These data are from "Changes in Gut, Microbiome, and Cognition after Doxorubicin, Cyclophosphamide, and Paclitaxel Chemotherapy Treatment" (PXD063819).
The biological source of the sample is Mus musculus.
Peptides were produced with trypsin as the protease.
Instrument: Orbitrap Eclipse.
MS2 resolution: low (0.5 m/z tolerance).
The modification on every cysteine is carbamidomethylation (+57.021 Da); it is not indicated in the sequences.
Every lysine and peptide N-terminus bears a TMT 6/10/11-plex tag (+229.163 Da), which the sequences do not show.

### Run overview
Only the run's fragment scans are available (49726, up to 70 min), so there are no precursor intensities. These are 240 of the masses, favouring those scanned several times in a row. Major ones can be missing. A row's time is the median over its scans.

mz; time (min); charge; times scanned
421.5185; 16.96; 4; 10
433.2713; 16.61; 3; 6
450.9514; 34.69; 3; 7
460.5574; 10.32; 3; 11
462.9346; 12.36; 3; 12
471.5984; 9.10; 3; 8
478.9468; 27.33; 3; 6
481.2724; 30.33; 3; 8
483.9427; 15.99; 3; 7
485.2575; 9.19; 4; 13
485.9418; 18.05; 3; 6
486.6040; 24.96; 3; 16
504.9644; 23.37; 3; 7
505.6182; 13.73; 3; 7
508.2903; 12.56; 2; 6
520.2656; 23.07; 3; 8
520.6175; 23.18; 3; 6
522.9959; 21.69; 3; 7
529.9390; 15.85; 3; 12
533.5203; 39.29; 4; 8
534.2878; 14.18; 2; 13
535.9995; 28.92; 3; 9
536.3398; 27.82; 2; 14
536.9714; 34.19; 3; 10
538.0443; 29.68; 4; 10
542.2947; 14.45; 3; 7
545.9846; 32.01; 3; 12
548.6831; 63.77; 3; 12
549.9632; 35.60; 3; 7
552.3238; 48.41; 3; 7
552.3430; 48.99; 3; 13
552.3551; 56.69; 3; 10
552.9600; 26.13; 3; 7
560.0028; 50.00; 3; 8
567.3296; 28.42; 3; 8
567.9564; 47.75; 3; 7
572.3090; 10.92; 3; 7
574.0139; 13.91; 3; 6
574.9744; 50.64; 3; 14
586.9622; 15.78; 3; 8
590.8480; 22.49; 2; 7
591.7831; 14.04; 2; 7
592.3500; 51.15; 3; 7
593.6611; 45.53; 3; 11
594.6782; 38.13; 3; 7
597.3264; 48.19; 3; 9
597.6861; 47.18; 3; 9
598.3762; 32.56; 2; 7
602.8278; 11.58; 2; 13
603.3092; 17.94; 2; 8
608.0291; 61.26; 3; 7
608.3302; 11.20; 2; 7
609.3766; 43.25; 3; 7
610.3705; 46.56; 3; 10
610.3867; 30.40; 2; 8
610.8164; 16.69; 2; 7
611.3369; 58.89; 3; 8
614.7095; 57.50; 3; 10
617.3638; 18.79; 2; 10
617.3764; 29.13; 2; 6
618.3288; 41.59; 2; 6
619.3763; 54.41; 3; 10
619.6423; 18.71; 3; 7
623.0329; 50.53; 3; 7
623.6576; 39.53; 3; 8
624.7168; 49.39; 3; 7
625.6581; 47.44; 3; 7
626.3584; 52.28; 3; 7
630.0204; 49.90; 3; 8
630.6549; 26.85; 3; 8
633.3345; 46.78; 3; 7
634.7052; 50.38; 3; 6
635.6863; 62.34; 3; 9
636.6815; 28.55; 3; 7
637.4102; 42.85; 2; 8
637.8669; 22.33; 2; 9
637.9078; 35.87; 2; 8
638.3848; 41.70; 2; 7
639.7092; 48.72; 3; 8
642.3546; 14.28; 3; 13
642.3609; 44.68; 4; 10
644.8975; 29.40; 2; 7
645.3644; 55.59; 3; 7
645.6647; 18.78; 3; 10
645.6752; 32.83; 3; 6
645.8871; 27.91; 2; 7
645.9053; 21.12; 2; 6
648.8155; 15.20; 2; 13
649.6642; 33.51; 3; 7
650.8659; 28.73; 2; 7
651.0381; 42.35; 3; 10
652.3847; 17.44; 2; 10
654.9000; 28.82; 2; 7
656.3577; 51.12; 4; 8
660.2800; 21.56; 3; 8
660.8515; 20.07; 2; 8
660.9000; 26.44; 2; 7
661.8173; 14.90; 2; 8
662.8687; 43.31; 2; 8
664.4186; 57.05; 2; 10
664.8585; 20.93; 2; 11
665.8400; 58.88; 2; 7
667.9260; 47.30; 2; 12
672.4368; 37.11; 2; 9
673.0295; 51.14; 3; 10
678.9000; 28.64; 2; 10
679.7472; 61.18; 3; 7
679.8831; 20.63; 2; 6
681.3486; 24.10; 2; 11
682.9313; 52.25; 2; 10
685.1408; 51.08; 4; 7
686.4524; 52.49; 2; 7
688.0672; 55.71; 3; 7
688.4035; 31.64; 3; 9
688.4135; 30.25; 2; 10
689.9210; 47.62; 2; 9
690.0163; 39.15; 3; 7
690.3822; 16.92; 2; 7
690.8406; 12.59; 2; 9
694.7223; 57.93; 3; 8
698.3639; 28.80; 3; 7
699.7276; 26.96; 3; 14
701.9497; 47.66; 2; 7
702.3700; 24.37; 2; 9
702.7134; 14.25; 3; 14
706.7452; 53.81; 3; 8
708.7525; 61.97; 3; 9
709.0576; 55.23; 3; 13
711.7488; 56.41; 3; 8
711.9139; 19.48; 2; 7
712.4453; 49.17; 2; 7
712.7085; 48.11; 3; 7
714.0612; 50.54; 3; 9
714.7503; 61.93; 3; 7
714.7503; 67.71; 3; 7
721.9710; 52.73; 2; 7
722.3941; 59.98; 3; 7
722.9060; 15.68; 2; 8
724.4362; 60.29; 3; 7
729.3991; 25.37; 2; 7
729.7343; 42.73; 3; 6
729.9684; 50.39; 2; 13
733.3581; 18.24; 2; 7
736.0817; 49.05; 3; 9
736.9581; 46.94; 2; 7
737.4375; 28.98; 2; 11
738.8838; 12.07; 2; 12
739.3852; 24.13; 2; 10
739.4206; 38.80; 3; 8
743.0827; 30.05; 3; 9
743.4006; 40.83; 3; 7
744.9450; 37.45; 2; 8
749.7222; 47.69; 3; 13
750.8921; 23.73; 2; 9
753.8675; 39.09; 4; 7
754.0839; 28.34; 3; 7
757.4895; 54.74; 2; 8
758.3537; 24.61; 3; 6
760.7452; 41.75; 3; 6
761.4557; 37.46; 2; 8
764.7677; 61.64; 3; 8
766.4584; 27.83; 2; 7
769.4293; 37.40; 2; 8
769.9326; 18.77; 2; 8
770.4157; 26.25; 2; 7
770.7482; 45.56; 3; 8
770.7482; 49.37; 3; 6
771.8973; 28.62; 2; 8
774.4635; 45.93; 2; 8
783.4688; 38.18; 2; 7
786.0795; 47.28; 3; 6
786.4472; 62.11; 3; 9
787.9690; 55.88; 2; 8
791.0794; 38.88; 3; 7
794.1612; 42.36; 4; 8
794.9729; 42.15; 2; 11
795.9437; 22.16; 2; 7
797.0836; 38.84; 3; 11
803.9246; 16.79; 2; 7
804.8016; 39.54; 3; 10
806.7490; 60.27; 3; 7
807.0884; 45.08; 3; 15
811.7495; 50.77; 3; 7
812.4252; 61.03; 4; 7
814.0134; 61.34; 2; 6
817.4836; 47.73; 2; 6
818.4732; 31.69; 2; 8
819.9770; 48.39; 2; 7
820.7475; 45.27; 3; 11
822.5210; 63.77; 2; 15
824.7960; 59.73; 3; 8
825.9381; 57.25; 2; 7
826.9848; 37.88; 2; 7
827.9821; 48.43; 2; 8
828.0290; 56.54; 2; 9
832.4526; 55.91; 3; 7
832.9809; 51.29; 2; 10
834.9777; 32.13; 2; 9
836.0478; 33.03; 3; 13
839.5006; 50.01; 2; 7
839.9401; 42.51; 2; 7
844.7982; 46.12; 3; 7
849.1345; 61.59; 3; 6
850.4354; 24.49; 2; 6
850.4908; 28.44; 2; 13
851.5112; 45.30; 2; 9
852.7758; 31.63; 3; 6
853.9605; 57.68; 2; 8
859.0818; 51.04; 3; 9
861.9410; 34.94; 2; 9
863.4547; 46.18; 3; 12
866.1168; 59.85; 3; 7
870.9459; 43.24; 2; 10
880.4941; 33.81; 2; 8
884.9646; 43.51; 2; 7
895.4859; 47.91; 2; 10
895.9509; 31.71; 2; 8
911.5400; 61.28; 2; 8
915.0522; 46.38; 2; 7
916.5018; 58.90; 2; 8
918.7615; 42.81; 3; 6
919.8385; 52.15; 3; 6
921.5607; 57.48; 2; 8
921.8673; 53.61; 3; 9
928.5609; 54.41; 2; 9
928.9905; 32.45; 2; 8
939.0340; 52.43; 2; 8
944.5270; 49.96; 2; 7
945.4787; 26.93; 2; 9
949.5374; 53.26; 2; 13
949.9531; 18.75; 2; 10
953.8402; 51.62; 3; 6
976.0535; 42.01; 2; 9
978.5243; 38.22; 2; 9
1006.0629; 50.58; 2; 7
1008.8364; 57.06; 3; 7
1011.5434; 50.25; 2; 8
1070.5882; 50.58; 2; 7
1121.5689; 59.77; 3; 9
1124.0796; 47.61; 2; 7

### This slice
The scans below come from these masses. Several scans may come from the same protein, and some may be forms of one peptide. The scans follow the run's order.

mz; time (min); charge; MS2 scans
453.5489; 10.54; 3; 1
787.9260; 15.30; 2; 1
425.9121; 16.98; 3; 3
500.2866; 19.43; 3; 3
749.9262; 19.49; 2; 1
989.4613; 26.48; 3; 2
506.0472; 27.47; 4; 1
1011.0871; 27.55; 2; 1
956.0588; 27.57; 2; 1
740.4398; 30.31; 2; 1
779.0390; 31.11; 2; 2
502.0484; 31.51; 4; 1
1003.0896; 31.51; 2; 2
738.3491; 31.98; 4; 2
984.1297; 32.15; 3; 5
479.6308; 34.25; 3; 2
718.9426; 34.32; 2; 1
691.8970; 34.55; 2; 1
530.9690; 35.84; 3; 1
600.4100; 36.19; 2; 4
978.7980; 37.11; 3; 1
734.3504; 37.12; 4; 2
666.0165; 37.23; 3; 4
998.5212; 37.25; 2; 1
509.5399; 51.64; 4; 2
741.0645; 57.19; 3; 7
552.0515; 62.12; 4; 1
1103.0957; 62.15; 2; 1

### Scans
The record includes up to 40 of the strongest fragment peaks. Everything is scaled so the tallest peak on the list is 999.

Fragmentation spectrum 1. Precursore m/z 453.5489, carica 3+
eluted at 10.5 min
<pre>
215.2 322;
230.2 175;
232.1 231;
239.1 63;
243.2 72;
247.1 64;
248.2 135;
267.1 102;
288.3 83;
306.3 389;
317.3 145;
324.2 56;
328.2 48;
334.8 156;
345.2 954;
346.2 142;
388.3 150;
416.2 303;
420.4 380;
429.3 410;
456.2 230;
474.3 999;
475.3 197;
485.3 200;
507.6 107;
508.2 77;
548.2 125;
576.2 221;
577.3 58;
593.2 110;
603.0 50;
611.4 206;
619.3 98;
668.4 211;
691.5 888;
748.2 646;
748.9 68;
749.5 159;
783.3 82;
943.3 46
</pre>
Call: DACDGHEIGR
Assignment confidence: secure
Source protein: MKIAA0225 protein (Nup205, Q6ZQG1)
Labelled peaks: 232.1 y2, 474.3 y4, 611.4 y5, 306.3 y5^2, 668.4 y6, 334.8 y6^2, 783.3 y7, 943.3 y8, 416.2 b2, 576.2 b3, 748.2 b5, 328.2 y3-NH3, 456.2 y4-H2O, 388.3 a2, 548.2 a3, 345.2 y3 or b1, 507.6 y9^2 or b7^2, 593.2 b9^2 or y5-H2O, 475.3 y4+i, 577.3 b3+i

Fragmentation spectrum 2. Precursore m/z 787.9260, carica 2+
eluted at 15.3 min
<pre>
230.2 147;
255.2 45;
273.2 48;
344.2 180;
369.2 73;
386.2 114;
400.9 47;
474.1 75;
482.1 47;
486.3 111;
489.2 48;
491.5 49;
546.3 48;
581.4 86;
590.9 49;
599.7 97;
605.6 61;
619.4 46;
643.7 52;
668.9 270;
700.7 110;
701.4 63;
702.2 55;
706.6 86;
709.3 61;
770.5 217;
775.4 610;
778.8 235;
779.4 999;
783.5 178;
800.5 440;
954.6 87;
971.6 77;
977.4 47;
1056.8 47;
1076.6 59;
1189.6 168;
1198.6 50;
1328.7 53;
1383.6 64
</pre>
Call: RLVSDGNINSDR
Assignment confidence: secure
Source protein: Spectrin beta chain, non-erythrocytic 1 (Sptbn1, Q62261)
Labelled peaks: 775.4 y7, 977.4 y9, 489.2 y9^2, 1076.6 y10, 1189.6 y11, 386.2 b1, 800.5 b5, 971.6 b7, 486.3 b7^2, 1198.6 b9, 599.7 b9^2, 273.2 y2-NH3, 701.4 y6-NH3, 581.4 b3-NH3, 783.5 b5-NH3, 954.6 b7-NH3, 1383.6 b11-NH3, 778.8 prec-H2O^2

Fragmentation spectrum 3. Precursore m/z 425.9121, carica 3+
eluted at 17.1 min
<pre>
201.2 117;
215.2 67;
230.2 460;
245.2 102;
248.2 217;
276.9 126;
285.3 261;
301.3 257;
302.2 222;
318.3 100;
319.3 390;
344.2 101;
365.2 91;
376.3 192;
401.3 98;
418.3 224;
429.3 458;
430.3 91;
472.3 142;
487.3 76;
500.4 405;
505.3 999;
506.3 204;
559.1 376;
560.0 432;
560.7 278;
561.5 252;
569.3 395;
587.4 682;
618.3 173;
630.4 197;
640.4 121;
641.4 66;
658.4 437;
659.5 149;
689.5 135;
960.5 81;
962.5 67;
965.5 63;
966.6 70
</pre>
Call: AQASAISVGSR
Assignment confidence: secure
Source protein: Tubulin-folding cofactor B (Tbcb, Q9D1E6)
Labelled peaks: 319.3 y3, 418.3 y4, 505.3 y5, 618.3 y6, 689.5 y7, 429.3 b2, 215.2 b2^2, 500.4 b3, 587.4 b4, 658.4 b5, 245.2 y2-NH3, 487.3 y5-H2O, 569.3 b4-H2O, 640.4 b5-H2O, 472.3 a3, 301.3 b1 or y3-H2O, 401.3 a2 or y4-NH3, 430.3 b2+i, 506.3 y5+i, 659.5 b5+i

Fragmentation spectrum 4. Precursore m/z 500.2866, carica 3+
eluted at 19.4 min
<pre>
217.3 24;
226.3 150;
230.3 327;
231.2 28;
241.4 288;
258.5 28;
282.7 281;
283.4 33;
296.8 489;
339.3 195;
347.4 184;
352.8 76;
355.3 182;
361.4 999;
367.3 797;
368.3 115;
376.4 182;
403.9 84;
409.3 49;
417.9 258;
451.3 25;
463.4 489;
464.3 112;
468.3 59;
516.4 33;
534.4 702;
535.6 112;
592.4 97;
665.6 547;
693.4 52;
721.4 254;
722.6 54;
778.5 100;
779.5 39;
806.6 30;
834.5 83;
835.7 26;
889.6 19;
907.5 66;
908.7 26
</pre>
Call: HPQELMASK
Assignment confidence: secure
Source protein: Pyrethroid hydrolase Ces2e (Ces2e, Q8BK48)
Labelled peaks: 376.4 y1, 463.4 y2, 534.4 y3, 778.5 y5, 907.5 y6, 367.3 b1, 592.4 b3, 296.8 b3^2, 721.4 b4, 361.4 b4^2, 834.5 b5, 417.9 b5^2, 516.4 y3-H2O, 889.6 y6-H2O, 339.3 a1, 368.3 b1+i, 535.6 y3+i, 779.5 y5+i, 835.7 b5+i, 908.7 y6+i

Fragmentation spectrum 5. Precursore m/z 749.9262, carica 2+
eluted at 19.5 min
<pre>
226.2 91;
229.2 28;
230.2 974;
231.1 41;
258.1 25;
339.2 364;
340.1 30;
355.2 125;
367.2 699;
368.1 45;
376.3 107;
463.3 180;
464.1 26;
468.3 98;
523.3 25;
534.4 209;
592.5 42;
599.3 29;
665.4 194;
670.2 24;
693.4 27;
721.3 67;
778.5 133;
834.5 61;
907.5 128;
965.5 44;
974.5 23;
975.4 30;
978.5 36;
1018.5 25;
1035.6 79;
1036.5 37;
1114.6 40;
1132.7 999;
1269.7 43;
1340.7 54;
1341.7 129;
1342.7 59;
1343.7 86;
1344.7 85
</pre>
Same neutral mass as scan 4, at another charge and at about the same time. Recurring here: scan 4's b3, b4, b5, y1, y2, y3, y5 and y6.
Call: HPQELMASK
Assignment confidence: secure
Source protein: Pyrethroid hydrolase Ces2e (Ces2e, Q8BK48)
Labelled peaks: 376.3 y1, 463.3 y2, 534.4 y3, 665.4 y4, 778.5 y5, 907.5 y6, 1035.6 y7, 1132.7 y8, 367.2 b1, 592.5 b3, 721.3 b4, 834.5 b5, 965.5 b6, 1036.5 b7, 1114.6 y8-H2O, 339.2 a1, 693.4 a4, 368.1 b1+i, 464.1 y2+i

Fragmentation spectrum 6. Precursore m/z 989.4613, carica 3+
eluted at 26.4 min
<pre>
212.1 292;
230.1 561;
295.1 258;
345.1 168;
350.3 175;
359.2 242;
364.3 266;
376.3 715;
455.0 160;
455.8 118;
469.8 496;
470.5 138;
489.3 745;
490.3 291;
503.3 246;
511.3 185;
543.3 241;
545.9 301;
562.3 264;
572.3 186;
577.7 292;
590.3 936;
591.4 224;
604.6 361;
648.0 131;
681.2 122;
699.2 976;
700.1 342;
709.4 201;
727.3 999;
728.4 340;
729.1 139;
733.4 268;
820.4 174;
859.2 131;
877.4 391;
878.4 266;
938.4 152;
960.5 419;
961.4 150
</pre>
Call: DGTSHPNM[Oxidation]CLQNDNLM[Oxidation]GSEDLK
Assignment confidence: secure
Source protein: Pyrethroid hydrolase Ces2e (Ces2e, Q8BK48)
Labelled peaks: 376.3 y1, 489.3 y2, 733.4 y4, 820.4 y5, 877.4 y6, 345.1 b1, 503.3 b3, 590.3 b4, 727.3 b5, 364.3 b5^2, 938.4 b7, 469.8 b7^2, 543.3 b8^2, 572.3 b4-H2O, 709.4 b5-H2O, 562.3 a4, 490.3 y2+i, 591.4 b4+i, 728.4 b5+i, 878.4 y6+i

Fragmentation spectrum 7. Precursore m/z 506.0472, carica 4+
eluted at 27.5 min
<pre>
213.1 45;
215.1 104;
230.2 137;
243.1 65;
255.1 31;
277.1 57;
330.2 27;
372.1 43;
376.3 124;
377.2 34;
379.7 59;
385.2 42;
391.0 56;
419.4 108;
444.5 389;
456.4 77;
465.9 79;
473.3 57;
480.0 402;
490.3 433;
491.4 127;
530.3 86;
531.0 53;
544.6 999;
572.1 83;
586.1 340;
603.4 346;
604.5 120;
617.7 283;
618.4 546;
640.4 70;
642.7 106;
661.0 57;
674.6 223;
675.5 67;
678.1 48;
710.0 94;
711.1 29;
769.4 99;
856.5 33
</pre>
Call: GKNEAEM[Oxidation]LAINK
Assignment confidence: secure
Source protein: Pyrethroid hydrolase Ces2e (Ces2e, Q8BK48)
Labelled peaks: 376.3 y1, 490.3 y2, 603.4 y3, 444.5 b4^2, 480.0 b5^2, 544.6 b6^2, 617.7 b7^2, 710.0 b9^2, 473.3 y2-NH3, 674.6 y4 or b8^2, 377.2 y1+i, 491.4 y2+i, 604.5 y3+i

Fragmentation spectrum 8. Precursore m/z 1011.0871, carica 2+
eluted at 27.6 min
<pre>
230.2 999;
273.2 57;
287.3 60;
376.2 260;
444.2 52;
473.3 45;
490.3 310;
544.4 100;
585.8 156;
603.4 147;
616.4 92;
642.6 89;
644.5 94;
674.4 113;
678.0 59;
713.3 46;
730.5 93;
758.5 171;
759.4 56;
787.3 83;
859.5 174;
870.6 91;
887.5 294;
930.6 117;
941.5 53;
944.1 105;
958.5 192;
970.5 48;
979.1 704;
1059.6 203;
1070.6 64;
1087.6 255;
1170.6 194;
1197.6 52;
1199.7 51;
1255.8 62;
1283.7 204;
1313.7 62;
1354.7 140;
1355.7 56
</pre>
Same neutral mass as scan 7, at another charge and at about the same time. Recurring here: that scan's b6^2, y1, y2 and y3.
Call: GKNEAEM[Oxidation]LAINK
Assignment confidence: secure
Source protein: Pyrethroid hydrolase Ces2e (Ces2e, Q8BK48)
Labelled peaks: 376.2 y1, 490.3 y2, 603.4 y3, 674.4 y4, 287.3 b1, 644.5 b2, 758.5 b3, 887.5 b4, 958.5 b5, 1087.6 b6, 544.4 b6^2, 473.3 y2-NH3, 870.6 b4-NH3, 941.5 b5-NH3, 1070.6 b6-NH3, 616.4 a2, 730.5 a3, 930.6 a5, 1059.6 a6, 759.4 b3+i

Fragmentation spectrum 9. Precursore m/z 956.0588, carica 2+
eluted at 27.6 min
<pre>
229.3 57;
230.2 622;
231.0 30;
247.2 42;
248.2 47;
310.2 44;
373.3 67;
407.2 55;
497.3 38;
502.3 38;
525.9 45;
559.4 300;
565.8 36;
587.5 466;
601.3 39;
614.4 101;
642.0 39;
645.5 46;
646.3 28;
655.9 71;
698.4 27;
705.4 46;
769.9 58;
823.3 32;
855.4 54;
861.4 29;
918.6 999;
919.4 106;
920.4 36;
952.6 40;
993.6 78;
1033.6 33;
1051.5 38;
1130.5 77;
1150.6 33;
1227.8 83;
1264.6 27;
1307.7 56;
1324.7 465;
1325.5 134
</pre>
Call: KPPPDGPYVEVVR
Assignment confidence: secure
Source protein: Glutathione S-transferase A4 (Gsta4, P24472)
Labelled peaks: 373.3 y3, 502.3 y4, 601.3 y5, 918.6 y8, 565.8 y10^2, 1227.8 y11, 614.4 y11^2, 1324.7 y12, 587.5 b1, 993.6 b5, 655.9 b8^2, 705.4 b9^2, 769.9 b10^2, 1307.7 y12-NH3, 559.4 a1, 919.4 y8+i, 1325.5 y12+i

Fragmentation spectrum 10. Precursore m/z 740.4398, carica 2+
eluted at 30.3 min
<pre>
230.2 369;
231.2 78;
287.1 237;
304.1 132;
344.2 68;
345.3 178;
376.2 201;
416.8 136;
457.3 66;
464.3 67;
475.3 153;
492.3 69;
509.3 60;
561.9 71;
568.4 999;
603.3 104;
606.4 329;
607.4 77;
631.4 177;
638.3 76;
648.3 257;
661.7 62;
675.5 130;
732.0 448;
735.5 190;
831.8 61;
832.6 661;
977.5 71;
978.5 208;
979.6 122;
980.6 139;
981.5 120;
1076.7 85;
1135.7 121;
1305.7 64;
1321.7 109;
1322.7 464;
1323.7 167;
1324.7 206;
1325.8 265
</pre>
Call: DFRPPYVK
Assignment confidence: secure
Source protein: Pyrethroid hydrolase Ces2e (Ces2e, Q8BK48)
Labelled peaks: 376.2 y1, 475.3 y2, 638.3 y3, 735.5 y4, 832.6 y5, 416.8 y5^2, 1135.7 y7, 568.4 y7^2, 345.3 b1, 492.3 b2, 648.3 b3, 457.3 y2-H2O, 631.4 b3-NH3, 464.3 a2, 977.5 a6

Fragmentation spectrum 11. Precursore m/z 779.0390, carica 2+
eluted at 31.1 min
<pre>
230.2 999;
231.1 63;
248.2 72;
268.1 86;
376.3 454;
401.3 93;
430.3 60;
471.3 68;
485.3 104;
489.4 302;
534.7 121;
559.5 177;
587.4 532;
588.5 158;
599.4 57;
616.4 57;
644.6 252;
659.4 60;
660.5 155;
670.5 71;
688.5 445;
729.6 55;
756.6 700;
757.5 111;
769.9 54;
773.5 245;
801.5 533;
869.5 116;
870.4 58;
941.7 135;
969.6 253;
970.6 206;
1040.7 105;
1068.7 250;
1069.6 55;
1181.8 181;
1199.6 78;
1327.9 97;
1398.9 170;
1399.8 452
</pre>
Call: KTLPAVLK
Assignment confidence: secure
Source protein: Pyrethroid hydrolase Ces2e (Ces2e, Q8BK48)
Labelled peaks: 376.3 y1, 489.4 y2, 659.4 y4, 756.6 y5, 869.5 y6, 970.6 y7, 587.4 b1, 688.5 b2, 801.5 b3, 969.6 b5, 485.3 b5^2, 1068.7 b6, 1181.8 b7, 471.3 y2-H2O, 670.5 b2-H2O, 559.5 a1, 660.5 a2, 773.5 a3, 941.7 a5, 1040.7 a6, 769.9 prec-H2O^2, 757.5 y5+i, 870.4 y6+i, 1069.6 b6+i

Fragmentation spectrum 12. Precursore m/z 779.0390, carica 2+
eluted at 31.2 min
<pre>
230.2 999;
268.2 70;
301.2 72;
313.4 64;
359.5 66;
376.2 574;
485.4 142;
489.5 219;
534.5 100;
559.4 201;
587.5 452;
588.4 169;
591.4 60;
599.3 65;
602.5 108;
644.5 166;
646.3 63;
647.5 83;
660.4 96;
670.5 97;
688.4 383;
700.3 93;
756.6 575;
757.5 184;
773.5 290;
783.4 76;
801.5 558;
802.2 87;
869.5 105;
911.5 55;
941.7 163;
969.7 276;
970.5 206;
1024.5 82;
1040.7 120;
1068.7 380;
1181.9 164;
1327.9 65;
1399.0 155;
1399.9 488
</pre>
The same precursor as scan 11 and at about the same time. The peaks in common include that scan's b5, b5^2, b6, b7, y1, y2, y5 and y6.
Call: KTLPAVLK
Assignment confidence: secure
Source protein: Pyrethroid hydrolase Ces2e (Ces2e, Q8BK48)
Labelled peaks: 376.2 y1, 489.5 y2, 756.6 y5, 869.5 y6, 587.5 b1, 688.4 b2, 801.5 b3, 969.7 b5, 485.4 b5^2, 1068.7 b6, 1181.9 b7, 591.4 b7^2, 670.5 b2-H2O, 783.4 b3-H2O, 559.4 a1, 660.4 a2, 773.5 a3, 941.7 a5, 1040.7 a6, 757.5 y5+i

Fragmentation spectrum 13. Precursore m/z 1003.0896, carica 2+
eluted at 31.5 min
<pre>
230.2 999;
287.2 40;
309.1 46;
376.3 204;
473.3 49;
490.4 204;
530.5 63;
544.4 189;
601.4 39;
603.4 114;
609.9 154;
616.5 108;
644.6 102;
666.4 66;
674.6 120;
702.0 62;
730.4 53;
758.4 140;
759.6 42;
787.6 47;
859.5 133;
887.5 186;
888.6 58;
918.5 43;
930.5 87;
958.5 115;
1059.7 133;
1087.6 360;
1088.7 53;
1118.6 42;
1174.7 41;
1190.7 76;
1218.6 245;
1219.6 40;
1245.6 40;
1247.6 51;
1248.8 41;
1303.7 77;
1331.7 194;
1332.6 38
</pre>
Compared with scan 8, the neutral mass is about 15.99 Da lighter. Shared peaks include that scan's b4, b5, b6, b6^2, y1, y2, y3 and y4.
Call: GKNEAEMLAINK
Assignment confidence: secure
Source protein: Pyrethroid hydrolase Ces2e (Ces2e, Q8BK48)
Labelled peaks: 376.3 y1, 490.4 y2, 603.4 y3, 674.6 y4, 787.6 y5, 918.5 y6, 1118.6 y8, 1247.6 y9, 287.2 b1, 644.6 b2, 758.4 b3, 887.5 b4, 958.5 b5, 1087.6 b6, 544.4 b6^2, 1218.6 b7, 609.9 b7^2, 1331.7 b8, 666.4 b8^2, 702.0 b9^2, 473.3 y2-NH3, 616.5 a2, 730.4 a3, 859.5 a4, 930.5 a5, 1059.7 a6, 1190.7 a7, 1303.7 a8, 759.6 b3+i, 888.6 b4+i, 1088.7 b6+i, 1219.6 b7+i, 1248.8 y9+i, 1332.6 b8+i

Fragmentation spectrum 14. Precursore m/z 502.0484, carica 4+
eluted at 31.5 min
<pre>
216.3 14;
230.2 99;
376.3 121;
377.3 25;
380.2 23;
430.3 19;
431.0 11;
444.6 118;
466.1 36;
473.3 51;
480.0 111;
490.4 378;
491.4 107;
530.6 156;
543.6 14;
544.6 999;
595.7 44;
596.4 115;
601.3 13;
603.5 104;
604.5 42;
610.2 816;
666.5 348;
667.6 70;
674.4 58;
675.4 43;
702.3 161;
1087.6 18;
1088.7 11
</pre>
The same neutral mass as scan 13, at another charge and at about the same time. Recurring here: that scan's b6^2, b7^2, b8^2, b9^2, y1, y2, y3 and y4.
Call: GKNEAEMLAINK
Assignment confidence: secure
Source protein: Pyrethroid hydrolase Ces2e (Ces2e, Q8BK48)
Labelled peaks: 376.3 y1, 490.4 y2, 603.5 y3, 674.4 y4, 444.6 b4^2, 480.0 b5^2, 1087.6 b6, 544.6 b6^2, 610.2 b7^2, 666.5 b8^2, 702.3 b9^2, 473.3 y2-NH3, 377.3 y1+i, 491.4 y2+i, 604.5 y3+i, 1088.7 b6+i

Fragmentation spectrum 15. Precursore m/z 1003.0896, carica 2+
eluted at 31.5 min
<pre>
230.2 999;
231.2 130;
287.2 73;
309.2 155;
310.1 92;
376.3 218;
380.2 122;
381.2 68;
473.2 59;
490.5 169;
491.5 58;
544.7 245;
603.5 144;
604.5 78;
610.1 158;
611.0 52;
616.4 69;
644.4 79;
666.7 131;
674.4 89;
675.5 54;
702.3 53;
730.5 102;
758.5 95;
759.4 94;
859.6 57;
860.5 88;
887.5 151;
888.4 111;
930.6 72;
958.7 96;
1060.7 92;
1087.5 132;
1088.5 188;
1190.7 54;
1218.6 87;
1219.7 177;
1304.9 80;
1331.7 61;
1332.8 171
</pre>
The same precursor as scan 13 and at about the same time. The peaks in common include that scan's b6, b7, b7^2, b8, y1, y2, y3 and y4.
Call: GKNEAEMLAINK
Assignment confidence: secure
Source protein: Pyrethroid hydrolase Ces2e (Ces2e, Q8BK48)
Labelled peaks: 376.3 y1, 490.5 y2, 603.5 y3, 674.4 y4, 287.2 b1, 644.4 b2, 758.5 b3, 887.5 b4, 958.7 b5, 1087.5 b6, 1218.6 b7, 610.1 b7^2, 1331.7 b8, 473.2 y2-NH3, 616.4 a2, 730.5 a3, 859.6 a4, 930.6 a5, 1190.7 a7, 491.5 y2+i

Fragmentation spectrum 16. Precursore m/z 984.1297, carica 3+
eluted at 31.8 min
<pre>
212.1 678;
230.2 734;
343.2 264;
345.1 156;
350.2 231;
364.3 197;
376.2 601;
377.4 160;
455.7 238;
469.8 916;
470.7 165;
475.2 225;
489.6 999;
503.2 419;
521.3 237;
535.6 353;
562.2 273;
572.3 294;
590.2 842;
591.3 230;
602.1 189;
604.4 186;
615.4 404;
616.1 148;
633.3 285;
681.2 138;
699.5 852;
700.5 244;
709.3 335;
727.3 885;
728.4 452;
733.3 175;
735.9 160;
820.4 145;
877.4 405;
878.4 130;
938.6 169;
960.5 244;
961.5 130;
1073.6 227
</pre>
Against scan 6, this peptide measures about 15.99 Da lighter. The peaks in common include scan 6's b4, b5, b5^2, b7^2, y1, y4, y5 and y6. Moved by the same mass, divided by the ion's charge: that scan's b8^2 to 535.6.
Call: DGTSHPNMCLQNDNLM[Oxidation]GSEDLK
Assignment confidence: secure
Source protein: Pyrethroid hydrolase Ces2e (Ces2e, Q8BK48)
Labelled peaks: 376.2 y1, 604.4 y3, 733.3 y4, 820.4 y5, 877.4 y6, 345.1 b1, 503.2 b3, 590.2 b4, 727.3 b5, 364.3 b5^2, 469.8 b7^2, 535.6 b8^2, 615.4 b9^2, 735.9 b11^2, 572.3 b4-H2O, 709.3 b5-H2O, 475.2 a3, 562.2 a4, 377.4 y1+i, 591.3 b4+i, 728.4 b5+i, 878.4 y6+i

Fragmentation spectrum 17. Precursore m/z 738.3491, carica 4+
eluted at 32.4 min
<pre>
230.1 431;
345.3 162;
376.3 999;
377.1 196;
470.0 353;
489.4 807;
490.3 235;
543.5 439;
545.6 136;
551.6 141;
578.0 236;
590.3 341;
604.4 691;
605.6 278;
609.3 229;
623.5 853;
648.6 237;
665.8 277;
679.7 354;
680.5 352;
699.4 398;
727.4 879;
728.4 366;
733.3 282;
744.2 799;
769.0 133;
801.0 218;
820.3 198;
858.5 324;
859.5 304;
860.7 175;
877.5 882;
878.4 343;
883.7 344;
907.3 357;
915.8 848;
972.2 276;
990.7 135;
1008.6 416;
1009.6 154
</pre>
The same neutral mass as scan 16, in a different charge state. A modification may sit on another residue here, which would move the fragments between the two sites. Recurring here: that scan's b1, b4, b5, b7^2, y1, y3, y5 and y6.
Call: DGTSHPNM[Oxidation]CLQNDNLMGSEDLK
Assignment confidence: secure
Source protein: Pyrethroid hydrolase Ces2e (Ces2e, Q8BK48)
Labelled peaks: 376.3 y1, 489.4 y2, 604.4 y3, 820.3 y5, 877.5 y6, 1008.6 y7, 345.3 b1, 590.3 b4, 727.4 b5, 470.0 b7^2, 543.5 b8^2, 623.5 b9^2, 679.7 b10^2, 744.2 b11^2, 801.0 b12^2, 858.5 b13^2, 915.8 b14^2, 972.2 b15^2, 733.3 y4 or y11^2, 377.1 y1+i, 490.3 y2+i, 605.6 y3+i, 728.4 b5+i, 878.4 y6+i, 1009.6 y7+i

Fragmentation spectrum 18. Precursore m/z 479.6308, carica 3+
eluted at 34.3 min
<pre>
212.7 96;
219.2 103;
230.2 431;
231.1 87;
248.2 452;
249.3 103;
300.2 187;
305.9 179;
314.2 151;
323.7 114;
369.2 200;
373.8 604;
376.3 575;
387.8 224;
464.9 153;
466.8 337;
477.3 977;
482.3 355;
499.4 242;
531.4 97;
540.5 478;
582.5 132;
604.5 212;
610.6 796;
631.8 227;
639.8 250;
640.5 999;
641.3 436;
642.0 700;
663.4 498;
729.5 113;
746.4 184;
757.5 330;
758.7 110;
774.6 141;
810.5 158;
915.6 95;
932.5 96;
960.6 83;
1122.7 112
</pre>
Call: RLQFWTK
Assignment confidence: secure
Source protein: Pyrethroid hydrolase Ces2e (Ces2e, Q8BK48) (or a close relative)
Labelled peaks: 376.3 y1, 477.3 y2, 663.4 y3, 810.5 y4, 499.4 b2, 314.2 b3^2, 387.8 b4^2, 960.6 b5, 531.4 b6^2, 482.3 b2-NH3

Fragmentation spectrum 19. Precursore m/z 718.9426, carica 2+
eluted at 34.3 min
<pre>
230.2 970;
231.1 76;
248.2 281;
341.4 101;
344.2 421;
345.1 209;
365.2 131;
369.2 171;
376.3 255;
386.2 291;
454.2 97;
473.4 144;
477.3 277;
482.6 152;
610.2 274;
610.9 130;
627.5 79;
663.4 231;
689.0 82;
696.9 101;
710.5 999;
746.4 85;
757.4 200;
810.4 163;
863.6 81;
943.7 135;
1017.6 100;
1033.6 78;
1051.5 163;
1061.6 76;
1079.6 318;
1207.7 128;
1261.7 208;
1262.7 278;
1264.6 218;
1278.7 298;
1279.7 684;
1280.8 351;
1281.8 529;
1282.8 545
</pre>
Same neutral mass as scan 18, in a different charge state and at about the same time. Shared peaks include scan 18's y1, y2, y3 and y4.
Call: RLQFWTK
Assignment confidence: secure
Source protein: Pyrethroid hydrolase Ces2e (Ces2e, Q8BK48) (or a close relative)
Labelled peaks: 376.3 y1, 477.3 y2, 663.4 y3, 810.4 y4, 1051.5 y6, 386.2 b1, 627.5 b3, 1061.6 b6, 757.4 b4-NH3, 746.4 a4

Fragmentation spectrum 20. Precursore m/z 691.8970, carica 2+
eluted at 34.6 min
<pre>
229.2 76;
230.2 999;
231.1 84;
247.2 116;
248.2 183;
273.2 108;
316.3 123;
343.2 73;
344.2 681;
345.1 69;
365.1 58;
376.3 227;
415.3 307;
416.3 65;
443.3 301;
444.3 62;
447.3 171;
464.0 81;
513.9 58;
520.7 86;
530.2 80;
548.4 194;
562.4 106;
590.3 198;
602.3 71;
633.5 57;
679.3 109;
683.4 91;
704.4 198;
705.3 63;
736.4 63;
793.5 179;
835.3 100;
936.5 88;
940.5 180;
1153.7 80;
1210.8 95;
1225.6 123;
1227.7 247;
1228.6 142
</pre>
Call: NVFNMTAK
Assignment confidence: secure
Source protein: Small ribosomal subunit protein uS5m (Mrps5, Q99N87)
Labelled peaks: 376.3 y1, 447.3 y2, 548.4 y3, 679.3 y4, 793.5 y5, 940.5 y6, 344.2 b1, 443.3 b2, 590.3 b3, 704.4 b4, 835.3 b5, 936.5 b6, 530.2 y3-H2O, 316.3 a1, 415.3 a2, 562.4 a3, 444.3 b2+i, 705.3 b4+i

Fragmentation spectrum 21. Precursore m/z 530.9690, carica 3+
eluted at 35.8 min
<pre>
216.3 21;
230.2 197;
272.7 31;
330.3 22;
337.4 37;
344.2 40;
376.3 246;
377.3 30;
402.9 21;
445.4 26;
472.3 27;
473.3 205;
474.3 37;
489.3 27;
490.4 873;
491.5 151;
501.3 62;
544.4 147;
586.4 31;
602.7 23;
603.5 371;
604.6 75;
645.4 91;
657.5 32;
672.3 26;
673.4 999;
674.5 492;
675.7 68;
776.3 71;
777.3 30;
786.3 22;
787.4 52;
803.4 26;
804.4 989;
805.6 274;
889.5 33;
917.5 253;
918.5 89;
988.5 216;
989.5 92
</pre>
Relative to scan 14, this peptide measures about 414.28 Da lighter. Shared peaks include that scan's y1, y2, y3 and y4. Shifted by that mass, divided by the ion's charge: scan 14's b6 to 673.4 (b4 here), b7^2 to 402.9 (b5^2 here).
Call: NEAEMLAINK
Assignment confidence: secure
Source protein: Pyrethroid hydrolase Ces2e (Ces2e, Q8BK48)
Labelled peaks: 376.3 y1, 490.4 y2, 603.5 y3, 674.5 y4, 344.2 b1, 473.3 b2, 544.4 b3, 673.4 b4, 804.4 b5, 402.9 b5^2, 917.5 b6, 988.5 b7, 472.3 y2-H2O, 586.4 y3-NH3, 657.5 y4-NH3, 445.4 a2, 645.4 a4, 377.3 y1+i, 474.3 b2+i, 491.5 y2+i, 604.6 y3+i, 675.7 y4+i, 989.5 b7+i

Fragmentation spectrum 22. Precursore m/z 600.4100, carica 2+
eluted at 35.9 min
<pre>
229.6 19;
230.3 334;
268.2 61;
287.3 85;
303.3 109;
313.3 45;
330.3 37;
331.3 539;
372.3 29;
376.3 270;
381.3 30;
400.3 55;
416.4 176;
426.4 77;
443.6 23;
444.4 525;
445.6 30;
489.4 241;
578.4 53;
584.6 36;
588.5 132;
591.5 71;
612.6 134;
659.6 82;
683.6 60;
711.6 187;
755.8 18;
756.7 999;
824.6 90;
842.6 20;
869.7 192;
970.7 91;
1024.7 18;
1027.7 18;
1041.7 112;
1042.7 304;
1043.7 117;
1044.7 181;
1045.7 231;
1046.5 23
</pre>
Compared with scan 11, the neutral mass is about 357.26 Da lighter. Shared peaks include that scan's y1, y2, y4, y5 and y6. Moved by the same mass: scan 11's b2 to 331.3 (b1 here), b3 to 444.4 (b2 here), b5 to 612.6 (b4 here), b6 to 711.6 (b5 here), b7 to 824.6 (b6 here).
Call: TLPAVLK
Assignment confidence: secure
Source protein: Pyrethroid hydrolase Ces2e (Ces2e, Q8BK48) (or a close relative)
Labelled peaks: 376.3 y1, 489.4 y2, 588.5 y3, 659.6 y4, 330.3 y4^2, 756.7 y5, 869.7 y6, 331.3 b1, 444.4 b2, 612.6 b4, 711.6 b5, 824.6 b6, 426.4 b2-H2O, 303.3 a1, 416.4 a2, 584.6 a4, 683.6 a5, 591.5 prec-H2O^2, 445.6 b2+i

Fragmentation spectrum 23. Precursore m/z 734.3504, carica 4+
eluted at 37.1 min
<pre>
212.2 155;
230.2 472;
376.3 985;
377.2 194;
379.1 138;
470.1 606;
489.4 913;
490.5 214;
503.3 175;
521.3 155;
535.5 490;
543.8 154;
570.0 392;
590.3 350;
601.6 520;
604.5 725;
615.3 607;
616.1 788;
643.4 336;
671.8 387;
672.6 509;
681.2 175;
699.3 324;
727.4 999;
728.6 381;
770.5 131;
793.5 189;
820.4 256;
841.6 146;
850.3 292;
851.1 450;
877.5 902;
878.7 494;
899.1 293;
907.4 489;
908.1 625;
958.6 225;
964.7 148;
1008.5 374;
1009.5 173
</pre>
Against scan 16, this peptide measures about 15.99 Da lighter. Shared peaks include that scan's b4, b5, b8^2, b9^2, y1, y3, y5 and y6.
Call: DGTSHPNMCLQNDNLMGSEDLK
Assignment confidence: secure
Source protein: Pyrethroid hydrolase Ces2e (Ces2e, Q8BK48)
Labelled peaks: 376.3 y1, 489.4 y2, 604.5 y3, 820.4 y5, 877.5 y6, 1008.5 y7, 503.3 b3, 590.3 b4, 727.4 b5, 535.5 b8^2, 615.3 b9^2, 671.8 b10^2, 850.3 b13^2, 907.4 b14^2, 841.6 b13-H2O^2, 377.2 y1+i, 490.5 y2+i, 1009.5 y7+i

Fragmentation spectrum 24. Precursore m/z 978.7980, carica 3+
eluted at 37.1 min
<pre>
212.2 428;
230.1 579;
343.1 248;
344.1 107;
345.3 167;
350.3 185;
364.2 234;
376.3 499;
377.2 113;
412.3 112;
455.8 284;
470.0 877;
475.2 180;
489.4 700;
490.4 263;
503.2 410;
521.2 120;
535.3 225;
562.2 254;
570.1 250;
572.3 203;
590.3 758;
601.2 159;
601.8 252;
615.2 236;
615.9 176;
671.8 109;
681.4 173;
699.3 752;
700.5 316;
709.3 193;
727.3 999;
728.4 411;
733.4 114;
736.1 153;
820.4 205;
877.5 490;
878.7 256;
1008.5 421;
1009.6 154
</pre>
The same neutral mass as scan 23, in a different charge state and at about the same time. Shared peaks include scan 23's b8^2, b9^2, b10^2, y1, y2, y5, y6 and y7.
Call: DGTSHPNMCLQNDNLMGSEDLK
Assignment confidence: secure
Source protein: Pyrethroid hydrolase Ces2e (Ces2e, Q8BK48)
Labelled peaks: 376.3 y1, 489.4 y2, 733.4 y4, 820.4 y5, 877.5 y6, 1008.5 y7, 345.3 b1, 503.2 b3, 590.3 b4, 727.3 b5, 364.2 b5^2, 470.0 b7^2, 535.3 b8^2, 615.2 b9^2, 671.8 b10^2, 736.1 b11^2, 572.3 b4-H2O, 709.3 b5-H2O, 475.2 a3, 562.2 a4, 699.3 a5, 377.2 y1+i, 490.4 y2+i, 728.4 b5+i, 1009.6 y7+i

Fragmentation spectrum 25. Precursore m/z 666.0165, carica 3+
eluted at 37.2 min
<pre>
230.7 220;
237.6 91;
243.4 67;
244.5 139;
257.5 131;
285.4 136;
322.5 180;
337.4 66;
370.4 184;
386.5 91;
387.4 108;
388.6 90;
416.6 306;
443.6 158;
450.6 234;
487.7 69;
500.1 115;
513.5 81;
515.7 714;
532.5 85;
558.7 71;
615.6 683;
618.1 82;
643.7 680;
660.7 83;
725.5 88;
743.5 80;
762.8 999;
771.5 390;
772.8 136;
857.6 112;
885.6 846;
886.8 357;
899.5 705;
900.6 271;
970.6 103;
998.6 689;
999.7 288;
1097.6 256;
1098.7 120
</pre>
Call: WVQQNIVHFGGNPDR
Assignment confidence: secure
Source protein: Pyrethroid hydrolase Ces2e (Ces2e, Q8BK48)
Labelled peaks: 387.4 y3, 558.7 y5, 762.8 y7, 899.5 y8, 450.6 y8^2, 500.1 y9^2, 416.6 b1, 515.7 b2, 643.7 b3, 322.5 b3^2, 771.5 b4, 386.5 b4^2, 885.6 b5, 443.6 b5^2, 1097.6 b7, 618.1 b8^2, 743.5 a4, 857.6 a5, 970.6 a6, 615.6 a3 or y6, 998.6 y9 or b6, 886.8 b5+i, 900.6 y8+i, 1098.7 b7+i

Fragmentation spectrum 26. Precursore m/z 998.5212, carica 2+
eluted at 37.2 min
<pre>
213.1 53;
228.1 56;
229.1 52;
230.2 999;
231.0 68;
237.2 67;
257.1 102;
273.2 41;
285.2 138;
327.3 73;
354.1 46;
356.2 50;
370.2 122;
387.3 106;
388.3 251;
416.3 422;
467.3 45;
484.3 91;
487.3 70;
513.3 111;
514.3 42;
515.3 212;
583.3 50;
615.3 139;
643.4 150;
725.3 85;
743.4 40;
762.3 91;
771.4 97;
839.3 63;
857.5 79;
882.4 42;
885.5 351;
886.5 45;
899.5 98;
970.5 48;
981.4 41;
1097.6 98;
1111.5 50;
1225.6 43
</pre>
Same neutral mass as scan 25, at another charge and at about the same time. The peaks in common include scan 25's b1, b2, b3, b4, b5, b7, y3 and y8.
Call: WVQQNIVHFGGNPDR
Assignment confidence: secure
Source protein: Pyrethroid hydrolase Ces2e (Ces2e, Q8BK48)
Labelled peaks: 387.3 y3, 615.3 y6, 762.3 y7, 899.5 y8, 1111.5 y10, 1225.6 y11, 416.3 b1, 515.3 b2, 643.4 b3, 771.4 b4, 885.5 b5, 1097.6 b7, 273.2 y2-NH3, 370.2 y3-NH3, 484.3 y4-NH3, 882.4 y8-NH3, 388.3 a1, 487.3 a2, 743.4 a4, 857.5 a5, 970.5 a6, 886.5 b5+i

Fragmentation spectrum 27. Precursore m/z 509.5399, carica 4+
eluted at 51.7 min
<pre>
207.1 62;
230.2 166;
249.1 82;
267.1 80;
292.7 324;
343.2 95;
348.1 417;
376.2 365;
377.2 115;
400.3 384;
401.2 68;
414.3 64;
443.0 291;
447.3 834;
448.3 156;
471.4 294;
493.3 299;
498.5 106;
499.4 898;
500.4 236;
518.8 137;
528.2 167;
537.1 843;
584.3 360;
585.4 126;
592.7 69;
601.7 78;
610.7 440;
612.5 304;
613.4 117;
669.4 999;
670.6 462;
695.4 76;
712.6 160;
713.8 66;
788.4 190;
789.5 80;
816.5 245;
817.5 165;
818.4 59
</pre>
Call: LGVLGFFSTGDQHAK
Assignment confidence: secure
Source protein: Pyrethroid hydrolase Ces2e (Ces2e, Q8BK48)
Labelled peaks: 376.2 y1, 447.3 y2, 584.3 y3, 292.7 y3^2, 414.3 y5^2, 443.0 y6^2, 493.3 y7^2, 537.1 y8^2, 610.7 y9^2, 343.2 b1, 400.3 b2, 499.4 b3, 612.5 b4, 669.4 b5, 816.5 b6, 695.4 y4-NH3, 471.4 a3, 528.2 y8-NH3^2 or y8-H2O^2, 712.6 y11^2 or y4, 377.2 y1+i, 401.2 b2+i, 448.3 y2+i, 500.4 b3+i, 585.4 y3+i, 613.4 b4+i, 670.6 b5+i, 817.5 b6+i

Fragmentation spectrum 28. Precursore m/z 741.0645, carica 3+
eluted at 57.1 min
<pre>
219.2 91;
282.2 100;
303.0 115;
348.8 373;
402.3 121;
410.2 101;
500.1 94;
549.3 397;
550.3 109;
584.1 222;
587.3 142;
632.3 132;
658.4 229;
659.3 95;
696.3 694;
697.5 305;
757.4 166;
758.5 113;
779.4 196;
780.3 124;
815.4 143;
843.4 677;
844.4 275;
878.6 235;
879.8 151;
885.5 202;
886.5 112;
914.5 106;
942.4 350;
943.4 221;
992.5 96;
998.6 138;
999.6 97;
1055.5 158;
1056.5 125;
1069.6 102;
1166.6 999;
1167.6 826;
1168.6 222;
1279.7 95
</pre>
Call: GDFM[Oxidation]FVIPALQVAHFQR
Assignment confidence: secure
Source protein: Pyrethroid hydrolase Ces2e (Ces2e, Q8BK48) (or a close relative)
Labelled peaks: 587.3 y4, 658.4 y5, 757.4 y6, 885.5 y7, 998.6 y8, 500.1 y8^2, 1069.6 y9, 1166.6 y10, 584.1 y10^2, 1279.7 y11, 402.3 b2, 549.3 b3, 696.3 b4, 348.8 b4^2, 843.4 b5, 942.4 b6, 1055.5 b7, 815.4 a5, 914.5 a6, 550.3 b3+i, 659.3 y5+i, 697.5 b4+i, 844.4 b5+i, 943.4 b6+i, 999.6 y8+i, 1056.5 b7+i, 1167.6 y10+i

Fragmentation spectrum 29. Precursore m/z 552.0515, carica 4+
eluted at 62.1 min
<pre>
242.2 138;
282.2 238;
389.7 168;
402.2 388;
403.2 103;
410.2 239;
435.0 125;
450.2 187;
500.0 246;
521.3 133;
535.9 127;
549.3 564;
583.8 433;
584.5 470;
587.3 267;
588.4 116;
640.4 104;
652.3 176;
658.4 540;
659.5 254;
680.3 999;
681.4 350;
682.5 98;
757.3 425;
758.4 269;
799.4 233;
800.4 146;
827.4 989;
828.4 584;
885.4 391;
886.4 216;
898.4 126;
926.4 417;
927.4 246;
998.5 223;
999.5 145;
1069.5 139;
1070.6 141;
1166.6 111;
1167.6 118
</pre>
Against scan 28, this peptide measures about 15.99 Da lighter. The peaks in common include scan 28's y5, y6, y7, y8, y8^2, y9, y10 and y10^2. Shifted by that mass: that scan's b4 to 680.3, b5 to 827.4, b6 to 926.4.
Call: GDFMFVIPALQVAHFQR
Assignment confidence: secure
Source protein: Pyrethroid hydrolase Ces2e (Ces2e, Q8BK48) (or a close relative)
Labelled peaks: 450.2 y3, 587.3 y4, 658.4 y5, 757.3 y6, 885.4 y7, 998.5 y8, 500.0 y8^2, 1069.5 y9, 1166.6 y10, 583.8 y10^2, 389.7 y10^3, 402.2 b2, 549.3 b3, 680.3 b4, 827.4 b5, 926.4 b6, 521.3 a3, 799.4 a5, 898.4 a6, 640.4 y11^2 or y16^3, 403.2 b2+i, 588.4 y4+i, 659.5 y5+i, 681.4 b4+i, 758.4 y6+i, 828.4 b5+i, 886.4 y7+i, 927.4 b6+i, 999.5 y8+i

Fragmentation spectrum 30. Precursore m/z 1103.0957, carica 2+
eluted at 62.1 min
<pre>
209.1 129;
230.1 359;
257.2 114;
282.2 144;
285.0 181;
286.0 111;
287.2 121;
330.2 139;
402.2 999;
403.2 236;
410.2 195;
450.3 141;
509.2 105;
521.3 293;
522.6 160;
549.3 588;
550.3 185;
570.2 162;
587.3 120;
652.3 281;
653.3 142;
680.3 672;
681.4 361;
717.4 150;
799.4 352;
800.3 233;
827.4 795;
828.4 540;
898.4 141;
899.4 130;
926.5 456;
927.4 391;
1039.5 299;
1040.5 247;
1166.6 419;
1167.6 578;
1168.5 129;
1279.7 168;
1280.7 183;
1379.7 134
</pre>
The same neutral mass as scan 29, at another charge and at about the same time. Recurring here: that scan's b2, b3, b4, b5, b6, y3, y4 and y10.
Call: GDFMFVIPALQVAHFQR
Assignment confidence: secure
Source protein: Pyrethroid hydrolase Ces2e (Ces2e, Q8BK48) (or a close relative)
Labelled peaks: 450.3 y3, 587.3 y4, 1166.6 y10, 1279.7 y11, 287.2 b1, 402.2 b2, 549.3 b3, 680.3 b4, 827.4 b5, 926.5 b6, 1039.5 b7, 570.2 y4-NH3, 521.3 a3, 652.3 a4, 799.4 a5, 898.4 a6, 403.2 b2+i, 550.3 b3+i, 681.4 b4+i, 828.4 b5+i, 1040.5 b7+i

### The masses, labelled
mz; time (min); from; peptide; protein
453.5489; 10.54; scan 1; DACDGHEIGR; Nup205
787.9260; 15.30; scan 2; RLVSDGNINSDR; Sptbn1
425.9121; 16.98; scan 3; AQASAISVGSR; Tbcb
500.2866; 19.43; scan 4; HPQELMASK; Ces2e
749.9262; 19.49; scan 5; HPQELMASK; Ces2e
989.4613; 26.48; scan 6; DGTSHPNM[Oxidation]CLQNDNLM[Oxidation]GSEDLK; Ces2e
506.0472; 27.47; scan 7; GKNEAEM[Oxidation]LAINK; Ces2e
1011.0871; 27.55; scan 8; GKNEAEM[Oxidation]LAINK; Ces2e
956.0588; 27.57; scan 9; KPPPDGPYVEVVR; Gsta4
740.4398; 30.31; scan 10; DFRPPYVK; Ces2e
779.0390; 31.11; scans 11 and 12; KTLPAVLK; Ces2e
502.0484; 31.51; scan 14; GKNEAEMLAINK; Ces2e
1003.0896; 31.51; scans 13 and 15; GKNEAEMLAINK; Ces2e
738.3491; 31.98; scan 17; DGTSHPNM[Oxidation]CLQNDNLMGSEDLK; Ces2e
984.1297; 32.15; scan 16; DGTSHPNMCLQNDNLM[Oxidation]GSEDLK; Ces2e
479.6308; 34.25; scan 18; RLQFWTK; Ces2e (or a close relative)
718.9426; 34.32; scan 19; RLQFWTK; Ces2e (or a close relative)
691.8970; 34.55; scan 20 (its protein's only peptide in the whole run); NVFNMTAK; Mrps5 (rests on one peptide)
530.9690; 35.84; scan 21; NEAEMLAINK; Ces2e
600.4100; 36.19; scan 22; TLPAVLK; Ces2e (or a close relative)
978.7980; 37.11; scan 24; DGTSHPNMCLQNDNLMGSEDLK; Ces2e
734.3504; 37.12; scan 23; DGTSHPNMCLQNDNLMGSEDLK; Ces2e
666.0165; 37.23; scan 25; WVQQNIVHFGGNPDR; Ces2e
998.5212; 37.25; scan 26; WVQQNIVHFGGNPDR; Ces2e
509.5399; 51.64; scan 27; LGVLGFFSTGDQHAK; Ces2e
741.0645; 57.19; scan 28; GDFM[Oxidation]FVIPALQVAHFQR; Ces2e (or a close relative)
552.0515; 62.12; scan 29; GDFMFVIPALQVAHFQR; Ces2e (or a close relative)
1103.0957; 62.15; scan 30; GDFMFVIPALQVAHFQR; Ces2e (or a close relative)

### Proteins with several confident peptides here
- Scans 4, 5, 6, 7, 8, 10, 11, 12, 13, 14, 15, 16, 17, 18, 19, 21, 22, 23, 24, 25, 26, 27, 28, 29 and 30: 11 peptides of Pyrethroid hydrolase Ces2e (Ces2e, Q8BK48). These scans cover residues 87-108, 179-193, 207-221, 294-305, 322-330, 366-373, 412-428, 447-454 and 534-540 of its 559 residues. 3 of the peptides could also come from a close relative.